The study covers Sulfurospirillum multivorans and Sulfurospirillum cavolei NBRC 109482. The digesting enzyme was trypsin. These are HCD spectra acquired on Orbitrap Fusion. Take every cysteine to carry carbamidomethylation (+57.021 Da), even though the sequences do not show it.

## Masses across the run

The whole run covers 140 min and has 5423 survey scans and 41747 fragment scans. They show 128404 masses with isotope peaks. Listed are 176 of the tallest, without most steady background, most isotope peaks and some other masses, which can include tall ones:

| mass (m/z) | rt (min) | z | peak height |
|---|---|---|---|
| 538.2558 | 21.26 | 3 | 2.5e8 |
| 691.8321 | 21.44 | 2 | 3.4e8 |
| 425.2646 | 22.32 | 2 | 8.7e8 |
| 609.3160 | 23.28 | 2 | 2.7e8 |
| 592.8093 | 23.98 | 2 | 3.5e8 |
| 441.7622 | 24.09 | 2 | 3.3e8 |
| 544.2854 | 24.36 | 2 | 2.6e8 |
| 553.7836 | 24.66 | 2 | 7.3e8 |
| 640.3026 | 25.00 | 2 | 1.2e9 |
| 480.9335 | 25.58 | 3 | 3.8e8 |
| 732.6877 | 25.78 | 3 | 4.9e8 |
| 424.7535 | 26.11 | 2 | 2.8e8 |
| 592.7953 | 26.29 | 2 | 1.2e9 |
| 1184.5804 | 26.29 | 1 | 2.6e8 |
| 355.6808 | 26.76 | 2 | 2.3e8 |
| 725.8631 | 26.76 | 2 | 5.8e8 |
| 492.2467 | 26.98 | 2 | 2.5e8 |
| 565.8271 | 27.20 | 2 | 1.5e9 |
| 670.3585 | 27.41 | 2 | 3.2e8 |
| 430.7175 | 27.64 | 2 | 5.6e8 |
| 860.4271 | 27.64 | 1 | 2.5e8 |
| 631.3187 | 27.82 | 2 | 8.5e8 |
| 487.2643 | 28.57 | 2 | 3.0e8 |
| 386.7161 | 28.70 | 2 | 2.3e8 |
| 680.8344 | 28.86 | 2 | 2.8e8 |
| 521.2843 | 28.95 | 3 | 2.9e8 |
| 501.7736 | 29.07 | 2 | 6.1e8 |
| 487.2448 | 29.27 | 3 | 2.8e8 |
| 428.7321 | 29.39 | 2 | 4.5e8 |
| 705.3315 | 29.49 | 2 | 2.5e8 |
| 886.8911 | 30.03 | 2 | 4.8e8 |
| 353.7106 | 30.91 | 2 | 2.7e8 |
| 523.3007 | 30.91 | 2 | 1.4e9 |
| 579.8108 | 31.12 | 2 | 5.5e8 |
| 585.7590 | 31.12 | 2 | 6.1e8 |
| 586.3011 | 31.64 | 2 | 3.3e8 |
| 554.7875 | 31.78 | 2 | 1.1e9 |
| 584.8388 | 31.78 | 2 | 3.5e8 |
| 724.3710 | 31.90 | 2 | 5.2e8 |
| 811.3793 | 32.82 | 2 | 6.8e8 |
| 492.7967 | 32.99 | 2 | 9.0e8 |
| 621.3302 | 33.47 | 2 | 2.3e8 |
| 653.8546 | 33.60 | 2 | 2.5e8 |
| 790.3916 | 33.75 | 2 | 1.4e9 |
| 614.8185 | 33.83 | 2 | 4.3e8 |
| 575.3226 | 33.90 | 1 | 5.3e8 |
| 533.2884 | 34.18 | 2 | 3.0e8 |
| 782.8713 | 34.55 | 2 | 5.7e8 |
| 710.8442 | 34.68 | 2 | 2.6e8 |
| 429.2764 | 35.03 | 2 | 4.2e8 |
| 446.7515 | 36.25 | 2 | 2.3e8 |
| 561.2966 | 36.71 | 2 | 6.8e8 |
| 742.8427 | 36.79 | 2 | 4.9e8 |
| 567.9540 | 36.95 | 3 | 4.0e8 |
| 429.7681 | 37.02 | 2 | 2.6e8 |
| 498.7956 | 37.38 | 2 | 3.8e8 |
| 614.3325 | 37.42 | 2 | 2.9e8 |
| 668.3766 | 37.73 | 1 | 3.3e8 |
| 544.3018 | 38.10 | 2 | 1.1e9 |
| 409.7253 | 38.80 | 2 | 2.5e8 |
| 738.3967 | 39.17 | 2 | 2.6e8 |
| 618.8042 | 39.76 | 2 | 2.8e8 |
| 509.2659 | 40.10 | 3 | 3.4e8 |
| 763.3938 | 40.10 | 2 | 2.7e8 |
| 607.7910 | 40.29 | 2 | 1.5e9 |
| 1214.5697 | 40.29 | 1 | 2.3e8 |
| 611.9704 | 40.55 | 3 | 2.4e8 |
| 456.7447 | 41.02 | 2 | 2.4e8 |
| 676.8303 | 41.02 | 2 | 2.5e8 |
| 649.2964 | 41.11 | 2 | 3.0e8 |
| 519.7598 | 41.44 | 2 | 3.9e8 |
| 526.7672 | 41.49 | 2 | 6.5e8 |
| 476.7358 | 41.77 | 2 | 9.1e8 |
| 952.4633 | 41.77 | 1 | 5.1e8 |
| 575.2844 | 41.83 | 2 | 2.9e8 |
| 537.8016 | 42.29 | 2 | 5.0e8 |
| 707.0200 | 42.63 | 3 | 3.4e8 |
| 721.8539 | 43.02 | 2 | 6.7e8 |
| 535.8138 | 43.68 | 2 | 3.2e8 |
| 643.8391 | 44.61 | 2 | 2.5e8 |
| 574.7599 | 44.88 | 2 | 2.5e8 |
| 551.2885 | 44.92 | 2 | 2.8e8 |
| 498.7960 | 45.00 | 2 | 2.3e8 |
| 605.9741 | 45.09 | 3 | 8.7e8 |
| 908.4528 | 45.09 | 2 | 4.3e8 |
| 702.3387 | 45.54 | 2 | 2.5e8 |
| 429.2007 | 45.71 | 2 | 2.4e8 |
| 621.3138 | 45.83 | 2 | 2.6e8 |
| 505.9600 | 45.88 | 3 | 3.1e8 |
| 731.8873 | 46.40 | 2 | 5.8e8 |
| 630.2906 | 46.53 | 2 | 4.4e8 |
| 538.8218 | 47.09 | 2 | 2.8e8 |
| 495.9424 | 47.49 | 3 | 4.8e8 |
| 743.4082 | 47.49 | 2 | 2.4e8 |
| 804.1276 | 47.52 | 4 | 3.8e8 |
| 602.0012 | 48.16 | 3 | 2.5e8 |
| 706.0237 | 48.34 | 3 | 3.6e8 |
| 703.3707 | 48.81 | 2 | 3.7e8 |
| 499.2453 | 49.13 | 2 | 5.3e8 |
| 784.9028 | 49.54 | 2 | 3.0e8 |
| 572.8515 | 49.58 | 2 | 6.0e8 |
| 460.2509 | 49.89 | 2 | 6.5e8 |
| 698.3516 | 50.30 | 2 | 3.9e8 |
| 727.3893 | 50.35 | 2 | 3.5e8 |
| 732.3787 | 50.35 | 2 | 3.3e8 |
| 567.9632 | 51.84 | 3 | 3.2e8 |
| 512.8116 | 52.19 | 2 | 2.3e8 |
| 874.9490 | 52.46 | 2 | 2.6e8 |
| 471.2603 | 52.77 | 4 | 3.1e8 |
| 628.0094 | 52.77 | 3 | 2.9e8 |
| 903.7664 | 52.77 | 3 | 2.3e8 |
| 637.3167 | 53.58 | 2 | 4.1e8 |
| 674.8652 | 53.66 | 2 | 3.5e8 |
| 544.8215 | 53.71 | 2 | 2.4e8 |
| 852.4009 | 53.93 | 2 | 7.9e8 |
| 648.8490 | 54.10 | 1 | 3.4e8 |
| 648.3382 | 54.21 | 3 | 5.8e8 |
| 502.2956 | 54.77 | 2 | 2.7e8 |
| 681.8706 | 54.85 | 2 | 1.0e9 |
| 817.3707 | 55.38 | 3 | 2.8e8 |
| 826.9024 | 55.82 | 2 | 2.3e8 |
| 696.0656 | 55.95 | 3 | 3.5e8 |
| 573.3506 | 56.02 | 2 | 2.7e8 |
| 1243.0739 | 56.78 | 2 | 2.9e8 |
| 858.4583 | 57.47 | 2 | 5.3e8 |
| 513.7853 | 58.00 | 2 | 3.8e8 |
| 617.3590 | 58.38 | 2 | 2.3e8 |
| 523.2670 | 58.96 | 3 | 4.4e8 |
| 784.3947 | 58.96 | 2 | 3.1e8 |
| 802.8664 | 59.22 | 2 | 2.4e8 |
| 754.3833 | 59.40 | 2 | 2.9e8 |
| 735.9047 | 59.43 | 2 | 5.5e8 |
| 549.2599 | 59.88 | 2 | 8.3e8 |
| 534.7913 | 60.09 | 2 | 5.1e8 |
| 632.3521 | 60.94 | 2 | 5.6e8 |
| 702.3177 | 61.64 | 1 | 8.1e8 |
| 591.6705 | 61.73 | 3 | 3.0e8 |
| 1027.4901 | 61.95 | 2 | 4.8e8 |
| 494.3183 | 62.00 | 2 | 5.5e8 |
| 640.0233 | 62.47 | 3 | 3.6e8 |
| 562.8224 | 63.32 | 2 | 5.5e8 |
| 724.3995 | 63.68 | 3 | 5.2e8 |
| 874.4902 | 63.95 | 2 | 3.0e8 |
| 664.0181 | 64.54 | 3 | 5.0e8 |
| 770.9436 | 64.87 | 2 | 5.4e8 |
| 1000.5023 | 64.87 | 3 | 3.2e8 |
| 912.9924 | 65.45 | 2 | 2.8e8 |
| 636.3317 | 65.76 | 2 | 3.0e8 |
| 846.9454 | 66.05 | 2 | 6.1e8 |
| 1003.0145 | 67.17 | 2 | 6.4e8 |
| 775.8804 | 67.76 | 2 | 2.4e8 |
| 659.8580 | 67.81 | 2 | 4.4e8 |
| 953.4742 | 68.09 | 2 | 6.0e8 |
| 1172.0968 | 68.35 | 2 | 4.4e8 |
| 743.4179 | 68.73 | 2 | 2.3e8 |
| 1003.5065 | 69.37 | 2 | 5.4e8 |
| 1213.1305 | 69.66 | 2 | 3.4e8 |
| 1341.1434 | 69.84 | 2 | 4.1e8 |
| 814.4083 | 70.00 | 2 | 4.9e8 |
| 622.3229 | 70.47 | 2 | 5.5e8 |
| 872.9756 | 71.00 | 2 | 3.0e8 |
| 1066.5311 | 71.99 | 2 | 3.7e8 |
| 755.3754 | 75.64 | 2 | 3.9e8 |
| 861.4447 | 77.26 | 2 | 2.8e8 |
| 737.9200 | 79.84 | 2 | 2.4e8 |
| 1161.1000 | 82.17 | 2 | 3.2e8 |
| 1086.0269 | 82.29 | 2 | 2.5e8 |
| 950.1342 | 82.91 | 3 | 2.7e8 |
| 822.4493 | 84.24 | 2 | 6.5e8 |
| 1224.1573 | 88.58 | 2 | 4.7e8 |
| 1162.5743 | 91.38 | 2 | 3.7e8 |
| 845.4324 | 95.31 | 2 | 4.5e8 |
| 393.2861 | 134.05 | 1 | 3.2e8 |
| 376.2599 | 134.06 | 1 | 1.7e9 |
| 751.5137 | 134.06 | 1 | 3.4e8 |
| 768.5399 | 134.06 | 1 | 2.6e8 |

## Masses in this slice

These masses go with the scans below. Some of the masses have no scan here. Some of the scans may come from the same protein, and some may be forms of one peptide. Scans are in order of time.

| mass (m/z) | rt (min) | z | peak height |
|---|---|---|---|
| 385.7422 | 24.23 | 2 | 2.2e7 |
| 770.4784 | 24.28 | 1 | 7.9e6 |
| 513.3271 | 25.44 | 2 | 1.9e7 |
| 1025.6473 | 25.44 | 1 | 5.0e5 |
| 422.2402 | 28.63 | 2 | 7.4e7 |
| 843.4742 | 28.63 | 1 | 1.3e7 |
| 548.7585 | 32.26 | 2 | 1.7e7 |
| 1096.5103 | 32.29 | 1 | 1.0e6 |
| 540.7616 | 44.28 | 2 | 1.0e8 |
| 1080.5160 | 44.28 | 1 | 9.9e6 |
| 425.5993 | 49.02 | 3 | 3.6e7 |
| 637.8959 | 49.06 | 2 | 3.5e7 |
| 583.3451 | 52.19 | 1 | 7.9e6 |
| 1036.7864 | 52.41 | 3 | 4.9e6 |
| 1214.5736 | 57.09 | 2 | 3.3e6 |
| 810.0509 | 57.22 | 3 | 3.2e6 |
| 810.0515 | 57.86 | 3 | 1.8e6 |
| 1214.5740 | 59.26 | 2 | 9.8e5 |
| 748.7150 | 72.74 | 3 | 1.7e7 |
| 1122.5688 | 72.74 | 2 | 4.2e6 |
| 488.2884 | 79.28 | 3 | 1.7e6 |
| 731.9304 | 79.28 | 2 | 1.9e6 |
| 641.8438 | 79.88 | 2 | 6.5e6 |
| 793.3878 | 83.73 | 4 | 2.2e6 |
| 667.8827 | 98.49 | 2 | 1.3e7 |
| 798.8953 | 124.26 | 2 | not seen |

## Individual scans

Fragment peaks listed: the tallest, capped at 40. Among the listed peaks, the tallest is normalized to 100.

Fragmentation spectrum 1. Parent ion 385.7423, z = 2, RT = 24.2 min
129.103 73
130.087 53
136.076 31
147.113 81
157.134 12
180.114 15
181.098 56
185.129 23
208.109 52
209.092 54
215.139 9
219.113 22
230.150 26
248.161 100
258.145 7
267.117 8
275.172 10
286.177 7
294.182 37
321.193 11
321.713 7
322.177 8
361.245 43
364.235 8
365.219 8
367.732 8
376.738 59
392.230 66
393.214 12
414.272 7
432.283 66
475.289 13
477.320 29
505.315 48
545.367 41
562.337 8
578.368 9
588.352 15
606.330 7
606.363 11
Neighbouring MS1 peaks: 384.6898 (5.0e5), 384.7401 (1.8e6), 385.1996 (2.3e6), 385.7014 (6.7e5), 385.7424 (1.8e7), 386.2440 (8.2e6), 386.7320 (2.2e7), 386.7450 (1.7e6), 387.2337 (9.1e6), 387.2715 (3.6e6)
Peptide matches:
#1 QPLALTK (confidence 0.99)
Source protein: Small ribosomal subunit protein uS9 (rpsI, A0AA86AQJ7)
Fragment assignments: 147.113 y1 +K | 248.161 y2 +T | 361.245 y3 +L | 432.283 y4 +A | 545.367 y5 +L | 321.713 y6(2+) +P | 129.103 y1-H2O | 130.087 y1-NH3 | 230.150 y2-H2O | 414.272 y4-H2O | 208.109 b2-H2O | 209.092 b2-NH3 | 321.193 b3-H2O | 322.177 b3-NH3 | 392.230 b4-H2O | 393.214 b4-NH3 | 505.315 b5-H2O | 606.363 b6-H2O | 376.738 precursor-H2O(2+) | 157.134 internal-LA-CO | 185.129 internal-LA | 215.139 internal-LT | 286.177 internal-ALT

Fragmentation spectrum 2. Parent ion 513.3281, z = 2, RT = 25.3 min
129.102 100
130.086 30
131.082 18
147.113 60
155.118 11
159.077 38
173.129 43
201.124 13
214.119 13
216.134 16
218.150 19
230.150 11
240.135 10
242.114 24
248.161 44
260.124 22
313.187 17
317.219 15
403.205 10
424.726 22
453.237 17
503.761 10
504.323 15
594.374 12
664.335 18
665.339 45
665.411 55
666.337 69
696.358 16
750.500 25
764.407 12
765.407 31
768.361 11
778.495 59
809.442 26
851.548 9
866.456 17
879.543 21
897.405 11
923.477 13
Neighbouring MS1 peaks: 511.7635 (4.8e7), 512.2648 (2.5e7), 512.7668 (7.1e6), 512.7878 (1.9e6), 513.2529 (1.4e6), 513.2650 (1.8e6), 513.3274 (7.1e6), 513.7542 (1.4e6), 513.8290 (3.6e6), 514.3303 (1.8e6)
Peptide matches:
#1 VRQPLALTK (confidence 0.99)
Source protein: Small ribosomal subunit protein uS9 (rpsI, A0AA86AQJ7)
Fragment assignments: 147.113 y1 +K | 248.161 y2 +T | 594.374 b5 | 665.411 b6 +A | 778.495 b7 +L | 879.543 b8 +T | 129.102 y1-H2O | 130.086 y1-NH3 | 230.150 y2-H2O | 750.500 a7 | 851.548 a8 | 504.323 precursor-H2O(2+)

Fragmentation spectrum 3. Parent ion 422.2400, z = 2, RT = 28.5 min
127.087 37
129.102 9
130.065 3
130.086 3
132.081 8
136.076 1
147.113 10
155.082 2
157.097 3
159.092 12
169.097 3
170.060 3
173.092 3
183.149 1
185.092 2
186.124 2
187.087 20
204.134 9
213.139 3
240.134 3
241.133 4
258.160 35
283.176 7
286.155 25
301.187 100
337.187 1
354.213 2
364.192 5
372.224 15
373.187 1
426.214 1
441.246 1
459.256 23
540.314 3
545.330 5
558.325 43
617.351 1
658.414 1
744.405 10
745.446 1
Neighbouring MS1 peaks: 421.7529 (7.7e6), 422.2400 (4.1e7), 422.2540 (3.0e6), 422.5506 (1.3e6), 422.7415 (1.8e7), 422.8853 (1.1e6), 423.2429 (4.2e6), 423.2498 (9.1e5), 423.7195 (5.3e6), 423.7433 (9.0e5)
Peptide matches:
#1 VWVSAPGK (confidence 0.99)
Source protein: Small ribosomal subunit protein uS9 (rpsI, A0AA86AQJ7)
Fragment assignments: 147.113 y1 +K | 204.134 y2 +G | 301.187 y3 +P | 372.224 y4 +A | 459.256 y5 +S | 558.325 y6 +V | 744.405 y7 +W | 286.155 b2 +VW | 129.102 y1-H2O | 130.086 y1-NH3 | 186.124 y2-H2O | 283.176 y3-H2O | 354.213 y4-H2O | 441.246 y5-H2O | 540.314 y6-H2O | 364.192 y7-NH3(2+) | 258.160 a2 | 127.087 internal-PG-CO | 155.082 internal-PG | 169.097 internal-AP | 373.187 internal-WVS | 159.092 immonium W

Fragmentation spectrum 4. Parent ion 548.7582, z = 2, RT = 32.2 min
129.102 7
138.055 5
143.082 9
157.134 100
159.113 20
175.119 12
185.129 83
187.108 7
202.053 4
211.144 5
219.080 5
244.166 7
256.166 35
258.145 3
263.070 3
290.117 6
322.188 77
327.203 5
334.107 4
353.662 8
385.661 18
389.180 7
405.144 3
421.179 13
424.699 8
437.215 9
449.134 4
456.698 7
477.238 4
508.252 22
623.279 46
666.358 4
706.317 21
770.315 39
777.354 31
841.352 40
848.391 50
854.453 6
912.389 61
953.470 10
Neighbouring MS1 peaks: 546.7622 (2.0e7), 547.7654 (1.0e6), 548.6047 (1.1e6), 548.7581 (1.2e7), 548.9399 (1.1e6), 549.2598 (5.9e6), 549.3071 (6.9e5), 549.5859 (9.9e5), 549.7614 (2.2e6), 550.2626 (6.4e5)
Peptide matches:
#1 ALAAM(ox)DADFR (confidence 0.99)
Source protein: Small ribosomal subunit protein uS9 (rpsI, A0AA86AQJ7)
Fragment assignments: 175.119 y1 +R | 322.188 y2 +F | 437.215 y3 +D | 508.252 y4 +A | 623.279 y5 +D | 770.315 y6 +M(ox) | 385.661 y6(2+) | 841.352 y7 +A | 421.179 y7(2+) | 912.389 y8 +A | 456.698 y8(2+) | 185.129 b2 +AL | 256.166 b3 +A | 327.203 b4 +A | 706.317 y6-CH4SO | 353.662 y6-CH4SO(2+) | 777.354 y7-CH4SO | 389.180 y7-CH4SO(2+) | 848.391 y8-CH4SO | 424.699 y8-CH4SO(2+) | 157.134 a2 | 143.082 internal-AA | 219.080 internal-AM(ox) | 263.070 internal-M(ox)D | 290.117 internal-AAM(ox) | 334.107 internal-AM(ox)D | 405.144 internal-AAM(ox)D | 449.134 internal-M(ox)DAD

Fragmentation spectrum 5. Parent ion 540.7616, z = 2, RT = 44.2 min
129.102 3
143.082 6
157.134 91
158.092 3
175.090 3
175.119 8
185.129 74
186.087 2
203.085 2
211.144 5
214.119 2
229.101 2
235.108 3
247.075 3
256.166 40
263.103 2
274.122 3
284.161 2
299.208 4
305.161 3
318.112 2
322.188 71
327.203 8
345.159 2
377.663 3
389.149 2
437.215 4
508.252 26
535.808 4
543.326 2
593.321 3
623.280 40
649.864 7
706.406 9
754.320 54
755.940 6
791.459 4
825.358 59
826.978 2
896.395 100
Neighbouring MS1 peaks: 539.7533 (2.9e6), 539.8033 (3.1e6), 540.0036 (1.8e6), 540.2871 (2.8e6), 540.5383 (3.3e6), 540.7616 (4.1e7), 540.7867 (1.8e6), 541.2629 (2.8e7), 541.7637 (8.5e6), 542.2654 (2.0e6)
Against scan 4, this peptide measures about 15.99 Da lighter. Recurring here: that scan's b2, b3, b4, y1, y2, y3, y4 and y5. Moved by the same mass, divided by the ion's charge: scan 4's y6 to 754.320, y6(2+) to 377.663, y7 to 825.358, y8 to 896.395.
Peptide matches:
#1 ALAAMDADFR (confidence 0.99)
Source protein: Small ribosomal subunit protein uS9 (rpsI, A0AA86AQJ7)
Fragment assignments: 175.119 y1 +R | 322.188 y2 +F | 437.215 y3 +D | 508.252 y4 +A | 623.280 y5 +D | 754.320 y6 +M | 377.663 y6(2+) | 825.358 y7 +A | 896.395 y8 +A | 185.129 b2 +AL | 256.166 b3 +A | 327.203 b4 +A | 158.092 y1-NH3 | 305.161 y2-NH3 | 157.134 a2 | 299.208 a4 | 143.082 internal-AA | 175.090 internal-AM-CO | 203.085 internal-AM | 235.108 internal-DF-CO | 247.075 internal-MD | 263.103 internal-DF | 274.122 internal-AAM | 318.112 internal-AMD | 389.149 internal-AAMD

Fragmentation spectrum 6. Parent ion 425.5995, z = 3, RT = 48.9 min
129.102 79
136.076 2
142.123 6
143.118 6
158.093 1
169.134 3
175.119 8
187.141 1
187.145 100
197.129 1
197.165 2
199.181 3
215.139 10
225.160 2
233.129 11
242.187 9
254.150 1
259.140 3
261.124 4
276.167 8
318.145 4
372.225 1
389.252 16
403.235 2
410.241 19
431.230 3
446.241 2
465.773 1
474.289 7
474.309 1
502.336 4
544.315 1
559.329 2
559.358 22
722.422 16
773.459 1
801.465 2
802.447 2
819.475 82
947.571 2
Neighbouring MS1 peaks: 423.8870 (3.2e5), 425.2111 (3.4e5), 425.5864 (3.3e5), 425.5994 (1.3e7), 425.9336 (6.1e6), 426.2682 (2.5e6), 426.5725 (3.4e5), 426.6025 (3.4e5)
Peptide matches:
#1 TILKPYGLLTR (confidence 0.99)
Source protein: Small ribosomal subunit protein uS9 (rpsI, A0AA86AQJ7)
Fragment assignments: 175.119 y1 +R | 276.167 y2 +T | 389.252 y3 +L | 502.336 y4 +L | 559.358 y5 +G | 722.422 y6 +Y | 819.475 y7 +P | 410.241 y7(2+) | 947.571 y8 +K | 474.289 y8(2+) | 215.139 b2 +TI | 773.459 b7 | 158.093 y1-NH3 | 259.140 y2-NH3 | 372.225 y3-NH3 | 801.465 y7-H2O | 802.447 y7-NH3 | 465.773 y8-NH3(2+) | 197.129 b2-H2O | 187.145 a2 | 233.129 internal-PY-CO | 242.187 internal-LK | 261.124 internal-PY | 318.145 internal-PYG | 431.230 internal-PYGL | 446.241 internal-KPYG | 544.315 internal-PYGLL | 136.076 immonium Y

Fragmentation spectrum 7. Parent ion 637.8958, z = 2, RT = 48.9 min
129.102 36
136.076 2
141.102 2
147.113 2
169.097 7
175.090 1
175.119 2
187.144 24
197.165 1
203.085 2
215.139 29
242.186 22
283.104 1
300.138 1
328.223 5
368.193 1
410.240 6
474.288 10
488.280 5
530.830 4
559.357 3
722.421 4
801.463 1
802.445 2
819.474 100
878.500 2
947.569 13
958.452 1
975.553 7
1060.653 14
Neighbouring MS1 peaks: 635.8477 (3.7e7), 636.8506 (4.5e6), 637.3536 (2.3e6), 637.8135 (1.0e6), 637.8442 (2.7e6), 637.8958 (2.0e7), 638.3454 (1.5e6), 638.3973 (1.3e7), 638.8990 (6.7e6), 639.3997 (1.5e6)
Same neutral mass as scan 6, in a different charge state and at about the same time. Recurring here: scan 6's b2, y1, y5, y6, y7, y7(2+), y8 and y8(2+).
Peptide matches:
#1 TILKPYGLLTR (confidence 0.99)
Source protein: Small ribosomal subunit protein uS9 (rpsI, A0AA86AQJ7)
Fragment assignments: 175.119 y1 +R | 559.357 y5 | 722.421 y6 +Y | 819.474 y7 +P | 410.240 y7(2+) | 947.569 y8 +K | 474.288 y8(2+) | 1060.653 y9 +L | 530.830 y9(2+) | 215.139 b2 +TI | 328.223 b3 +L | 801.463 y7-H2O | 802.445 y7-NH3 | 187.144 a2 | 242.186 internal-LK | 136.076 immonium Y

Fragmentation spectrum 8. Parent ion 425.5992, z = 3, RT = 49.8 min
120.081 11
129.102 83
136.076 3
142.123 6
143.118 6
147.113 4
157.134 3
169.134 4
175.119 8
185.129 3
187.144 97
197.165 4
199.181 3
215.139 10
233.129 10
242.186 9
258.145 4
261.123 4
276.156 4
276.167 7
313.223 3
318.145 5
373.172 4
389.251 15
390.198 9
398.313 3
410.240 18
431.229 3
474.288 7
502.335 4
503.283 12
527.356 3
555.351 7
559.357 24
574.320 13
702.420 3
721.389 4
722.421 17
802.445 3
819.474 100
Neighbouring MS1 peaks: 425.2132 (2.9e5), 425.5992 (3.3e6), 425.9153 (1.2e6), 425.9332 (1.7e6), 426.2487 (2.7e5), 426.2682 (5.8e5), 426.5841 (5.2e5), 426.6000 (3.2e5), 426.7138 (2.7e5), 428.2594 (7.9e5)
The same precursor as scan 6. Shared peaks include scan 6's y2, y3, y4, y5, y6, y7, y7(2+) and y8(2+).
Peptide matches:
#1 TILKPYGLLTR (confidence 0.99)
Source protein: Small ribosomal subunit protein uS9 (rpsI, A0AA86AQJ7)
Fragment assignments: 175.119 y1 +R | 276.167 y2 +T | 389.251 y3 +L | 502.335 y4 +L | 559.357 y5 +G | 722.421 y6 +Y | 819.474 y7 +P | 410.240 y7(2+) | 474.288 y8(2+) +K | 215.139 b2 +TI | 802.445 y7-NH3 | 187.144 a2 | 233.129 internal-PY-CO | 242.186 internal-LK | 261.123 internal-PY | 318.145 internal-PYG | 431.229 internal-PYGL | 136.076 immonium Y

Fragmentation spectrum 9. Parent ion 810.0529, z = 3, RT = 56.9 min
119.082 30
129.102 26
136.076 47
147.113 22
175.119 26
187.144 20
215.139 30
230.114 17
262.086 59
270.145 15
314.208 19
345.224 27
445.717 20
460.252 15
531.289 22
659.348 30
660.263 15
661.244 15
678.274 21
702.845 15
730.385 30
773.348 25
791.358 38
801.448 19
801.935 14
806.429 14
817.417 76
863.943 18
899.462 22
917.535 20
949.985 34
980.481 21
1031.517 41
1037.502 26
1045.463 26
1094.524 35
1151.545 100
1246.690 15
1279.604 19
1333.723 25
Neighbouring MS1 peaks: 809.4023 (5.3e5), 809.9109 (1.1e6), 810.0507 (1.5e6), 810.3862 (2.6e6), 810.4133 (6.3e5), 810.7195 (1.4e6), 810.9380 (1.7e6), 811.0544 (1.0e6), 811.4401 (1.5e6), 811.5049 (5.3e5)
Peptide matches:
#1 QEASFDIVASTQGGGYSAQADAVR (confidence 0.99)
Source protein: Small ribosomal subunit protein uS9 (rpsI, A0AA86AQJ7)
Fragment assignments: 175.119 y1 +R | 345.224 y3 +AV | 460.252 y4 +D | 531.289 y5 +A | 659.348 y6 +Q | 730.385 y7 +A | 817.417 y8 +S | 980.481 y9 +Y | 1037.502 y10 +G | 1094.524 y11 +G | 1151.545 y12 +G | 1279.604 y13 +Q | 678.274 b6 | 791.358 b7 +I | 660.263 b6-H2O | 661.244 b6-NH3 | 773.348 b7-H2O | 230.114 a2 | 136.076 immonium Y

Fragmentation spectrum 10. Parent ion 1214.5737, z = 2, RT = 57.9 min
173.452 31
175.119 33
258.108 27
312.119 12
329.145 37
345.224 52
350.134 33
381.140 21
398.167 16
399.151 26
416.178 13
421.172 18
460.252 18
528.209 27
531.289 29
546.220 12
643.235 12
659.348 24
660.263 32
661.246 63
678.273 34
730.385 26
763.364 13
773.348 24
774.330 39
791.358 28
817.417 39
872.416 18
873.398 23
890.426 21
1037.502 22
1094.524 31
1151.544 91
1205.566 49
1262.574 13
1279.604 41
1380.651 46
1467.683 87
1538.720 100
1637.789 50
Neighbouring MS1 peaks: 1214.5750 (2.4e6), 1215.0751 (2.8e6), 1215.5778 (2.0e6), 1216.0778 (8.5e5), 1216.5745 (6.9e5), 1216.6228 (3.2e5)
The same neutral mass as scan 9, at another charge. The peaks in common include scan 9's y5, y6, y7, y8, y10, y11, y12 and y13.
Peptide matches:
#1 QEASFDIVASTQGGGYSAQADAVR (confidence 0.99)
Source protein: Small ribosomal subunit protein uS9 (rpsI, A0AA86AQJ7)
Fragment assignments: 175.119 y1 +R | 345.224 y3 +AV | 460.252 y4 +D | 531.289 y5 +A | 659.348 y6 +Q | 730.385 y7 +A | 817.417 y8 +S | 1037.502 y10 +GY | 1094.524 y11 +G | 1151.544 y12 +G | 1279.604 y13 +Q | 1380.651 y14 +T | 1467.683 y15 +S | 1538.720 y16 +A | 1637.789 y17 +V | 258.108 b2 +QE | 329.145 b3 +A | 416.178 b4 +S | 678.273 b6 +FD | 791.358 b7 +I | 890.426 b8 +V | 1262.574 y13-NH3 | 312.119 b3-NH3 | 398.167 b4-H2O | 399.151 b4-NH3 | 546.220 b5-NH3 | 660.263 b6-H2O | 661.246 b6-NH3 | 773.348 b7-H2O | 774.330 b7-NH3 | 872.416 b8-H2O | 873.398 b8-NH3 | 763.364 a7 | 1205.566 precursor-H2O(2+) | 350.134 internal-SFD | 421.172 internal-ASFD

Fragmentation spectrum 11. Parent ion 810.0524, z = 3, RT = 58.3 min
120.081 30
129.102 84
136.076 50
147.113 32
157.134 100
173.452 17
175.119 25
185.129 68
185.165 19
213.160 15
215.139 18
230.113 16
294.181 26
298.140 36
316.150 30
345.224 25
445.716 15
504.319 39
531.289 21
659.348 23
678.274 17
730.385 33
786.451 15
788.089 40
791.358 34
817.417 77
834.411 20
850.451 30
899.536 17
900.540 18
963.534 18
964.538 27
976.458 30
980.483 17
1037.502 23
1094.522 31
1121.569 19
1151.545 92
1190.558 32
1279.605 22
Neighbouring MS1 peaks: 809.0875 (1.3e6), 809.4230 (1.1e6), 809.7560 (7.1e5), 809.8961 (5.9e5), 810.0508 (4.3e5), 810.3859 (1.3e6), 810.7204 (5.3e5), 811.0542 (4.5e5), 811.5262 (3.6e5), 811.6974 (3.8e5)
The same precursor as scan 9. Recurring here: that scan's y6, y7, y8, y9, y10, y11, y12 and y13.
Peptide matches:
#1 QEASFDIVASTQGGGYSAQADAVR (confidence 0.99)
Source protein: Small ribosomal subunit protein uS9 (rpsI, A0AA86AQJ7)
Fragment assignments: 175.119 y1 +R | 345.224 y3 +AV | 531.289 y5 +AD | 659.348 y6 +Q | 730.385 y7 +A | 817.417 y8 +S | 980.483 y9 +Y | 1037.502 y10 +G | 1094.522 y11 +G | 1151.545 y12 +G | 1279.605 y13 +Q | 678.274 b6 | 791.358 b7 +I | 230.113 a2 | 185.165 internal-IV-CO | 213.160 internal-IV | 120.081 immonium F | 136.076 immonium Y

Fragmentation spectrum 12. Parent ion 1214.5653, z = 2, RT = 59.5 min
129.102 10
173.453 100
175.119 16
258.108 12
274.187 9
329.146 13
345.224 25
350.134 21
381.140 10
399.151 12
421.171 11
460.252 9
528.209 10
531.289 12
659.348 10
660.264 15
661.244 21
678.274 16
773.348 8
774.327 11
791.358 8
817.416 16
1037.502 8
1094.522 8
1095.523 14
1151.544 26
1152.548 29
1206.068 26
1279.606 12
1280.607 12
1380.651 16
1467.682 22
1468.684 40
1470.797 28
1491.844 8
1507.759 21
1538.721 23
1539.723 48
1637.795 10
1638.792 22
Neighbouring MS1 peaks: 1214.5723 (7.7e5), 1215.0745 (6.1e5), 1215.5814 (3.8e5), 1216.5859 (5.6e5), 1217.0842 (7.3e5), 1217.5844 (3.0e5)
Same precursor as scan 10, but 2 min later. Recurring here: that scan's y10, y11, y12, y13, y14, y15, y16 and y17.
Peptide matches:
#1 QEASFDIVASTQGGGYSAQADAVR (confidence 0.90)
Source protein: Small ribosomal subunit protein uS9 (rpsI, A0AA86AQJ7)
Fragment assignments: 175.119 y1 +R | 274.187 y2 +V | 345.224 y3 +A | 460.252 y4 +D | 531.289 y5 +A | 659.348 y6 +Q | 817.416 y8 +SA | 1037.502 y10 +GY | 1094.522 y11 +G | 1151.544 y12 +G | 1279.606 y13 +Q | 1380.651 y14 +T | 1467.682 y15 +S | 1538.721 y16 +A | 1637.795 y17 +V | 258.108 b2 +QE | 329.146 b3 +A | 678.274 b6 +SFD | 791.358 b7 +I | 399.151 b4-NH3 | 660.264 b6-H2O | 661.244 b6-NH3 | 773.348 b7-H2O | 774.327 b7-NH3 | 1206.068 precursor-NH3(2+) | 350.134 internal-SFD | 421.171 internal-ASFD | 1152.548 y12 13C | 1280.607 y13 13C

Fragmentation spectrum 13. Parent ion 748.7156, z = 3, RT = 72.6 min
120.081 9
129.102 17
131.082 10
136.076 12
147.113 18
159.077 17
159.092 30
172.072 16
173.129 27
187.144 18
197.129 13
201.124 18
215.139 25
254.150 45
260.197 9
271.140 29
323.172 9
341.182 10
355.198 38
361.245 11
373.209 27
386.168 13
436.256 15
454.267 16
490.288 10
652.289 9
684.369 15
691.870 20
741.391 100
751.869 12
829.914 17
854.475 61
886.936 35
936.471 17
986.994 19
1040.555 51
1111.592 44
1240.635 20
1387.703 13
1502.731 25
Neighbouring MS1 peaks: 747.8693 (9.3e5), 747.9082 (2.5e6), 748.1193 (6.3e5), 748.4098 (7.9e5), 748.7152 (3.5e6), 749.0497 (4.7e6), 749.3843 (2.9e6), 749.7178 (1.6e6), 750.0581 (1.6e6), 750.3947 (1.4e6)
Peptide matches:
#1 GTITVNGVDFEAWLGGHETIK (confidence 0.99)
Source protein: Small ribosomal subunit protein uS9 (rpsI, A0AA86AQJ7)
Fragment assignments: 147.113 y1 +K | 260.197 y2 +I | 361.245 y3 +T | 490.288 y4 +E | 684.369 y6 +GH | 741.391 y7 +G | 854.475 y8 +L | 1040.555 y9 +W | 1111.592 y10 +A | 1240.635 y11 +E | 1387.703 y12 +F | 1502.731 y13 +D | 751.869 y13(2+) | 829.914 y15(2+) +GV | 886.936 y16(2+) +N | 936.471 y17(2+) +V | 986.994 y18(2+) +T | 159.077 b2 +GT | 373.209 b4 +IT | 129.102 y1-H2O | 254.150 b3-H2O | 355.198 b4-H2O | 454.267 b5-H2O | 131.082 a2 | 172.072 internal-NG | 173.129 internal-TV-CO | 187.144 internal-TI-CO | 197.129 internal-TI-H2O | 201.124 internal-TV | 215.139 internal-TI | 271.140 internal-VNG | 386.168 internal-NGVD | 120.081 immonium F | 159.092 immonium W

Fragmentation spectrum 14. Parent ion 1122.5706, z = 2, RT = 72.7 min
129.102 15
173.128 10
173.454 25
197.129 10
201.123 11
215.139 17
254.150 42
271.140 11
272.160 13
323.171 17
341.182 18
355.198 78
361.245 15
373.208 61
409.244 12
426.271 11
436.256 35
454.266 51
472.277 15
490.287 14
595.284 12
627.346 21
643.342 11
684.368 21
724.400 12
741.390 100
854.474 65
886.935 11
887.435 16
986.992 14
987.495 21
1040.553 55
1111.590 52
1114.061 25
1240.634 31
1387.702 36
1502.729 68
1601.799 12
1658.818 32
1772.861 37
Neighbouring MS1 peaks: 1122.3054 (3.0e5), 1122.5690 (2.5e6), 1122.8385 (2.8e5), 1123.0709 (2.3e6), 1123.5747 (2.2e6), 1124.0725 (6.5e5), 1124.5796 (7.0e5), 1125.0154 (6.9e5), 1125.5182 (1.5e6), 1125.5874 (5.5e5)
The same neutral mass as scan 13, in a different charge state and at about the same time. Shared peaks include that scan's y8, y9, y10, y11, y12, y13, y16(2+) and y18(2+).
Peptide matches:
#1 GTITVNGVDFEAWLGGHETIK (confidence 0.99)
Source protein: Small ribosomal subunit protein uS9 (rpsI, A0AA86AQJ7)
Fragment assignments: 361.245 y3 +TIK | 490.287 y4 +E | 627.346 y5 +H | 684.368 y6 +G | 741.390 y7 +G | 854.474 y8 +L | 1040.553 y9 +W | 1111.590 y10 +A | 1240.634 y11 +E | 1387.702 y12 +F | 1502.729 y13 +D | 1601.799 y14 +V | 1658.818 y15 +G | 1772.861 y16 +N | 886.935 y16(2+) | 986.992 y18(2+) +TV | 272.160 b3 +GTI | 373.208 b4 +T | 472.277 b5 +V | 643.342 b7 +NG | 129.102 y1-H2O | 254.150 b3-H2O | 355.198 b4-H2O | 454.266 b5-H2O | 724.400 b8-H2O | 1114.061 precursor-NH3(2+) | 173.128 internal-TV-CO | 197.129 internal-TI-H2O | 201.123 internal-TV | 215.139 internal-TI | 271.140 internal-VNG | 887.435 y16(2+) 13C | 987.495 y18(2+) 13C

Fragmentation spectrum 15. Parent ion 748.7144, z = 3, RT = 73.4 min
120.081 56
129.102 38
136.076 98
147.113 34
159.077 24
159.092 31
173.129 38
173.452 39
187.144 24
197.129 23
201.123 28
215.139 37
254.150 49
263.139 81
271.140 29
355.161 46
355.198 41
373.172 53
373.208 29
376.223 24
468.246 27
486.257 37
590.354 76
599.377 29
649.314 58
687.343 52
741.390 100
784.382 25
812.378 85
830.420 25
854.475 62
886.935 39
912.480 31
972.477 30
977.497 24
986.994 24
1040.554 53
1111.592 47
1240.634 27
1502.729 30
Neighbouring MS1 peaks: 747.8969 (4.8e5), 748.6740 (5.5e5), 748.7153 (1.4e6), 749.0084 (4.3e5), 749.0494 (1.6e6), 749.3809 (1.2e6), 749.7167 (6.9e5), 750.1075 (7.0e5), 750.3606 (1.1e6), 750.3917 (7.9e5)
Same precursor as scan 13. The peaks in common include scan 13's y7, y8, y9, y10, y11, y13, y16(2+) and y18(2+).
Peptide matches:
#1 GTITVNGVDFEAWLGGHETIK (confidence 0.99)
Source protein: Small ribosomal subunit protein uS9 (rpsI, A0AA86AQJ7)
Fragment assignments: 147.113 y1 +K | 741.390 y7 | 854.475 y8 +L | 1040.554 y9 +W | 1111.592 y10 +A | 1240.634 y11 +E | 1502.729 y13 +DF | 886.935 y16(2+) +NGV | 986.994 y18(2+) +TV | 159.077 b2 +GT | 373.208 b4 +IT | 129.102 y1-H2O | 254.150 b3-H2O | 355.198 b4-H2O | 271.140 internal-VNG | 120.081 immonium F | 159.092 immonium W

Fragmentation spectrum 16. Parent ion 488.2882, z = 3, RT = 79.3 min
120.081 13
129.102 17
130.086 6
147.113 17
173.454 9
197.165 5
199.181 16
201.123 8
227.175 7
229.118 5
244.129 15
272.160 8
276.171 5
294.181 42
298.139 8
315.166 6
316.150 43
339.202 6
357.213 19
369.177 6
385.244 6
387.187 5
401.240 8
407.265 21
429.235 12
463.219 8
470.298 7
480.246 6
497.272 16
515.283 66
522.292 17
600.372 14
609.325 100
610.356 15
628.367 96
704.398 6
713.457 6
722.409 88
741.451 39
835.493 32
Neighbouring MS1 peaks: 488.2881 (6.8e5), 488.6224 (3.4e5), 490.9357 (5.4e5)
Peptide matches:
#1 KDISALLLSDLFK (confidence 0.99)
Source protein: Sulfate adenylyltransferase (SMUL_2405, A0AA86AN11)
Fragment assignments: 147.113 y1 +K | 294.181 y2 +F | 407.265 y3 +L | 522.292 y4 +D | 609.325 y5 +S | 722.409 y6 +L | 835.493 y7 +L | 244.129 b2 +KD | 357.213 b3 +I | 515.283 b5 +SA | 628.367 b6 +L | 741.451 b7 +L | 129.102 y1-H2O | 130.086 y1-NH3 | 276.171 y2-H2O | 704.398 y6-H2O | 339.202 b3-H2O | 497.272 b5-H2O | 600.372 a6 | 713.457 a7 | 199.181 internal-LL-CO | 201.123 internal-IS | 227.175 internal-LL | 229.118 internal-DI | 272.160 internal-ISA | 298.139 internal-DIS-H2O | 316.150 internal-DIS | 385.244 internal-ISAL | 387.187 internal-DISA | 429.235 internal-LLSD | 463.219 internal-SDLF | 120.081 immonium F

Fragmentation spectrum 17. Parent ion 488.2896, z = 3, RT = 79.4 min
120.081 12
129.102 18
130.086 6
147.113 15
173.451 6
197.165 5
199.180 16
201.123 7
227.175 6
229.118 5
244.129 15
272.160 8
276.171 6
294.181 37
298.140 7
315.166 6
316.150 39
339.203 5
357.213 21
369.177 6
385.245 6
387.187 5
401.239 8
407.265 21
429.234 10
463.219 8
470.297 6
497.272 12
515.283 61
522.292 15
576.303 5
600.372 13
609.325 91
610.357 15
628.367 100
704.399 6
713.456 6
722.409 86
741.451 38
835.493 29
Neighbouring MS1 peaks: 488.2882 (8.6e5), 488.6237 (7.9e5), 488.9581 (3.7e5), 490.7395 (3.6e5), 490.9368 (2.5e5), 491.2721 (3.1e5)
Same precursor as scan 16 and at about the same time. Shared peaks include that scan's b7, y1, y2, y3, y4, y5, y6 and y7.
Peptide matches:
#1 KDISALLLSDLFK (confidence 0.99)
Source protein: Sulfate adenylyltransferase (SMUL_2405, A0AA86AN11)
Fragment assignments: 147.113 y1 +K | 294.181 y2 +F | 407.265 y3 +L | 522.292 y4 +D | 609.325 y5 +S | 722.409 y6 +L | 835.493 y7 +L | 244.129 b2 +KD | 357.213 b3 +I | 515.283 b5 +SA | 628.367 b6 +L | 741.451 b7 +L | 129.102 y1-H2O | 130.086 y1-NH3 | 276.171 y2-H2O | 704.399 y6-H2O | 339.203 b3-H2O | 497.272 b5-H2O | 600.372 a6 | 713.456 a7 | 199.180 internal-LL-CO | 201.123 internal-IS | 227.175 internal-LL | 229.118 internal-DI | 272.160 internal-ISA | 298.140 internal-DIS-H2O | 316.150 internal-DIS | 385.245 internal-ISAL | 387.187 internal-DISA | 429.234 internal-LLSD | 463.219 internal-SDLF | 120.081 immonium F

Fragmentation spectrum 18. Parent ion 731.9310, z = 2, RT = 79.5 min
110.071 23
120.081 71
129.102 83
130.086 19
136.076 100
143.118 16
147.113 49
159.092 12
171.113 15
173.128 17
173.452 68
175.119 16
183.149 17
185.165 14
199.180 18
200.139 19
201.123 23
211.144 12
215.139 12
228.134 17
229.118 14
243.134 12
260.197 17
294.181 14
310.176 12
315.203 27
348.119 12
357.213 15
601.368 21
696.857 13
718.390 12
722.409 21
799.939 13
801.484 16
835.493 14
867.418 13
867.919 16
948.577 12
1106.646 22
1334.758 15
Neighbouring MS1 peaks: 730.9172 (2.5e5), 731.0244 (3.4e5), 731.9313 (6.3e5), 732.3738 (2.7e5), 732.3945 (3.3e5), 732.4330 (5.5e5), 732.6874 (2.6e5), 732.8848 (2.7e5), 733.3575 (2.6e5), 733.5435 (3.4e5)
Same neutral mass as scan 17, at another charge and at about the same time. Recurring here: scan 17's b3, y1, y2, y6 and y7.
Peptide matches:
#1 KDISALLLSDLFK (confidence 0.99)
Source protein: Sulfate adenylyltransferase (SMUL_2405, A0AA86AN11)
Fragment assignments: 147.113 y1 +K | 294.181 y2 +F | 722.409 y6 | 835.493 y7 +L | 948.577 y8 +L | 1106.646 y10 +SA | 1334.758 y12 +DI | 357.213 b3 +KDI | 129.102 y1-H2O | 130.086 y1-NH3 | 601.368 y11-H2O(2+) | 120.081 immonium F

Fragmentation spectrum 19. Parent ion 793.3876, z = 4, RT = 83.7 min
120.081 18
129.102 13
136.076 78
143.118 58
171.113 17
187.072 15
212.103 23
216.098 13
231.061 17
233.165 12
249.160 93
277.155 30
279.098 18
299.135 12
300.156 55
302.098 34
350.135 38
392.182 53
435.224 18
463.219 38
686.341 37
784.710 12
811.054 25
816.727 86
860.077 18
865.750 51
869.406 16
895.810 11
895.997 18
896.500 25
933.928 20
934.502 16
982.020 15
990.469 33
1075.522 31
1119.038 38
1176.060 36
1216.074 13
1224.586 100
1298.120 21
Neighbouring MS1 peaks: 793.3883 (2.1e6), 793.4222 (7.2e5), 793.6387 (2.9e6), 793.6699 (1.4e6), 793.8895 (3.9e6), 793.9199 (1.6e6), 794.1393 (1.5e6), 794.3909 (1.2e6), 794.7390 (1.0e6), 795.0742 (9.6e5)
Peptide matches:
#1 IYDAIFPNSGLLENHDERDFYLELMR (confidence 0.90)
Source protein: Sulfate adenylyltransferase (SMUL_2405, A0AA86AN11)
Fragment assignments: 686.341 y10(2+) | 869.406 y13(2+) +NHD | 933.928 y14(2+) +E | 990.469 y15(2+) +L | 1075.522 y17(2+) +GL | 1119.038 y18(2+) +S | 1176.060 y19(2+) +N | 1224.586 y20(2+) +P | 816.727 y20(3+) | 1298.120 y21(2+) +F | 865.750 y21(3+) | 277.155 b2 +IY | 392.182 b3 +D | 463.219 b4 +A | 1216.074 y20-NH3(2+) | 249.160 a2 | 435.224 a4 | 143.118 internal-GL-CO | 171.113 internal-GL | 187.072 internal-DA | 212.103 internal-PN | 279.098 internal-YD | 299.135 internal-PNS | 300.156 internal-DAI | 350.135 internal-YDA | 120.081 immonium F | 136.076 immonium Y

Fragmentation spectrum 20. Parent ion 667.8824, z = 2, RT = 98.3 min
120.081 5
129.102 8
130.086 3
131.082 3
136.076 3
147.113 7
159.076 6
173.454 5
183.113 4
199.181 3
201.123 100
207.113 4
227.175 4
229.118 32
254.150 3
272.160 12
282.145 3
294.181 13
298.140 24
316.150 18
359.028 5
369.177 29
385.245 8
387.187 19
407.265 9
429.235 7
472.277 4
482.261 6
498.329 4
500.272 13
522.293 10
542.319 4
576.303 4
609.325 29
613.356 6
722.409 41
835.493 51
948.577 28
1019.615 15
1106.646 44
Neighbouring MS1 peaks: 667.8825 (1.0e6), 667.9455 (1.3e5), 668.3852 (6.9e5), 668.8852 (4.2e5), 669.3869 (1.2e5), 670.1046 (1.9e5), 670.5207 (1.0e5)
Against scan 16, the neutral mass is about 128.09 Da lighter. Recurring here: that scan's y1, y2, y3, y4, y5, y6 and y7. Shifted by that mass: that scan's b3 to 229.118 (b2 here), b5 to 387.187 (b4 here), b6 to 500.272 (b5 here), b7 to 613.356 (b6 here).
Peptide matches:
#1 DISALLLSDLFK (confidence 0.99)
Source protein: Sulfate adenylyltransferase (SMUL_2405, A0AA86AN11)
Fragment assignments: 147.113 y1 +K | 294.181 y2 +F | 407.265 y3 +L | 522.293 y4 +D | 609.325 y5 +S | 722.409 y6 +L | 835.493 y7 +L | 948.577 y8 +L | 1019.615 y9 +A | 1106.646 y10 +S | 229.118 b2 +DI | 316.150 b3 +S | 387.187 b4 +A | 500.272 b5 +L | 613.356 b6 +L | 129.102 y1-H2O | 130.086 y1-NH3 | 298.140 b3-H2O | 369.177 b4-H2O | 482.261 b5-H2O | 201.123 a2 | 472.277 a5 | 131.082 internal-SA-CO | 159.076 internal-SA | 199.181 internal-LL-CO | 227.175 internal-LL | 254.150 internal-ISA-H2O | 272.160 internal-ISA | 385.245 internal-ISAL | 429.235 internal-LLSD | 120.081 immonium F

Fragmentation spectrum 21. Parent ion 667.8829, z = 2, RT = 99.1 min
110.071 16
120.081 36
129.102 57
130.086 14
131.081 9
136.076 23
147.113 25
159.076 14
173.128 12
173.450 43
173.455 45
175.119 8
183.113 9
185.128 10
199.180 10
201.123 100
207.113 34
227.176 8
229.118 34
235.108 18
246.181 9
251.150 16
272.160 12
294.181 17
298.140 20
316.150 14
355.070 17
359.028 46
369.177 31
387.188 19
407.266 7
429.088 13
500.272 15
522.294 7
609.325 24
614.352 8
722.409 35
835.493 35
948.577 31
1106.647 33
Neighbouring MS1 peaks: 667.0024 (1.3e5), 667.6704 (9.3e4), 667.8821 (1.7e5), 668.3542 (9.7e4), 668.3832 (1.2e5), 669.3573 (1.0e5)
The same precursor as scan 20. Shared peaks include that scan's y2, y3, y4, y5, y6, y7, y8 and y10.
Peptide matches:
#1 DISALLLSDLFK (confidence 0.99)
Source protein: Sulfate adenylyltransferase (SMUL_2405, A0AA86AN11)
Fragment assignments: 147.113 y1 +K | 294.181 y2 +F | 407.266 y3 +L | 522.294 y4 +D | 609.325 y5 +S | 722.409 y6 +L | 835.493 y7 +L | 948.577 y8 +L | 1106.647 y10 +SA | 229.118 b2 +DI | 316.150 b3 +S | 387.188 b4 +A | 500.272 b5 +L | 129.102 y1-H2O | 130.086 y1-NH3 | 298.140 b3-H2O | 369.177 b4-H2O | 201.123 a2 | 131.081 internal-SA-CO | 159.076 internal-SA | 185.128 internal-AL | 199.180 internal-LL-CO | 227.176 internal-LL | 272.160 internal-ISA | 120.081 immonium F

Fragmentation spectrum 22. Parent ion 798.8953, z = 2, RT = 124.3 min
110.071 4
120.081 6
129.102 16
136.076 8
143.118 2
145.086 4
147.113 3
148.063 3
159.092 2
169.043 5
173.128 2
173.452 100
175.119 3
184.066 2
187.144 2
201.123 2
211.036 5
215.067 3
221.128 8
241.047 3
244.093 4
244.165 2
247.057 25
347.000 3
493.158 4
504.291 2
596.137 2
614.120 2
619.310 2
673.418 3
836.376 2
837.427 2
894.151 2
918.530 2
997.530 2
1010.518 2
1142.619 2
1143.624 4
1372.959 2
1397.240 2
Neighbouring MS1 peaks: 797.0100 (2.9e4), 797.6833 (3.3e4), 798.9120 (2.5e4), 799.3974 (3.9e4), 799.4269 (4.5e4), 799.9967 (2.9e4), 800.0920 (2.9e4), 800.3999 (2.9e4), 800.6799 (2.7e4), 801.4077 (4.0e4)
Peptide matches: none found

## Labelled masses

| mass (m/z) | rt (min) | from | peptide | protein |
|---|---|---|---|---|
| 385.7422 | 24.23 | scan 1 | QPLALTK | rpsI |
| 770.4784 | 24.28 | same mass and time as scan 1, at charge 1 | QPLALTK | rpsI |
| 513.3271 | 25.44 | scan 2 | VRQPLALTK | rpsI |
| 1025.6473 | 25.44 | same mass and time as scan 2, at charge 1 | VRQPLALTK | rpsI |
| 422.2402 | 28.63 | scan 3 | VWVSAPGK | rpsI |
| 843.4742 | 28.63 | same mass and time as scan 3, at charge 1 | VWVSAPGK | rpsI |
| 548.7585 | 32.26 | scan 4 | ALAAM(ox)DADFR | rpsI |
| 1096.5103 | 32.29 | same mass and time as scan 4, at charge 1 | ALAAM(ox)DADFR | rpsI |
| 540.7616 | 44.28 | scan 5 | ALAAMDADFR | rpsI |
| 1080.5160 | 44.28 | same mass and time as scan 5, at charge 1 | ALAAMDADFR | rpsI |
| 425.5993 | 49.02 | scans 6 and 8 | TILKPYGLLTR | rpsI |
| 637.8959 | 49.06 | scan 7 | TILKPYGLLTR | rpsI |
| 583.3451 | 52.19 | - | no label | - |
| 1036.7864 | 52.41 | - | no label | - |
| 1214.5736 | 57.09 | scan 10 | QEASFDIVASTQGGGYSAQADAVR | rpsI |
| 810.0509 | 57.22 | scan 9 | QEASFDIVASTQGGGYSAQADAVR | rpsI |
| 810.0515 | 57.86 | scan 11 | QEASFDIVASTQGGGYSAQADAVR | rpsI |
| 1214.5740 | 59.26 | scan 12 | QEASFDIVASTQGGGYSAQADAVR | rpsI |
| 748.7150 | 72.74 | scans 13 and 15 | GTITVNGVDFEAWLGGHETIK | rpsI |
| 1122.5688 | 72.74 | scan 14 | GTITVNGVDFEAWLGGHETIK | rpsI |
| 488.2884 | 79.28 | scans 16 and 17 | KDISALLLSDLFK | Sulfate adenylyltransferase (A0AA86AN11) |
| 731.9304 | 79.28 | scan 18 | KDISALLLSDLFK | Sulfate adenylyltransferase (A0AA86AN11) |
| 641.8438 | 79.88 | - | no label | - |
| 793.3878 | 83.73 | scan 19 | IYDAIFPNSGLLENHDERDFYLELMR | Sulfate adenylyltransferase (A0AA86AN11) |
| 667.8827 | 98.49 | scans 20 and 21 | DISALLLSDLFK | Sulfate adenylyltransferase (A0AA86AN11) |
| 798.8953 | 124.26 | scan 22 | no label | - |

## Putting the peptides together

- Scans 1, 2, 3, 4, 5, 6, 7, 8, 9, 10, 11, 12, 13, 14 and 15: 7 peptides of Small ribosomal subunit protein uS9 (rpsI, A0AA86AQJ7). These scans cover residues 17-45, 48-80 and 86-106 of its 130 residues.
- Scans 16, 17, 18, 19, 20 and 21: 3 peptides of Sulfate adenylyltransferase (SMUL_2405, A0AA86AN11). These scans cover residues 343-355 and 364-389 of its 397 residues.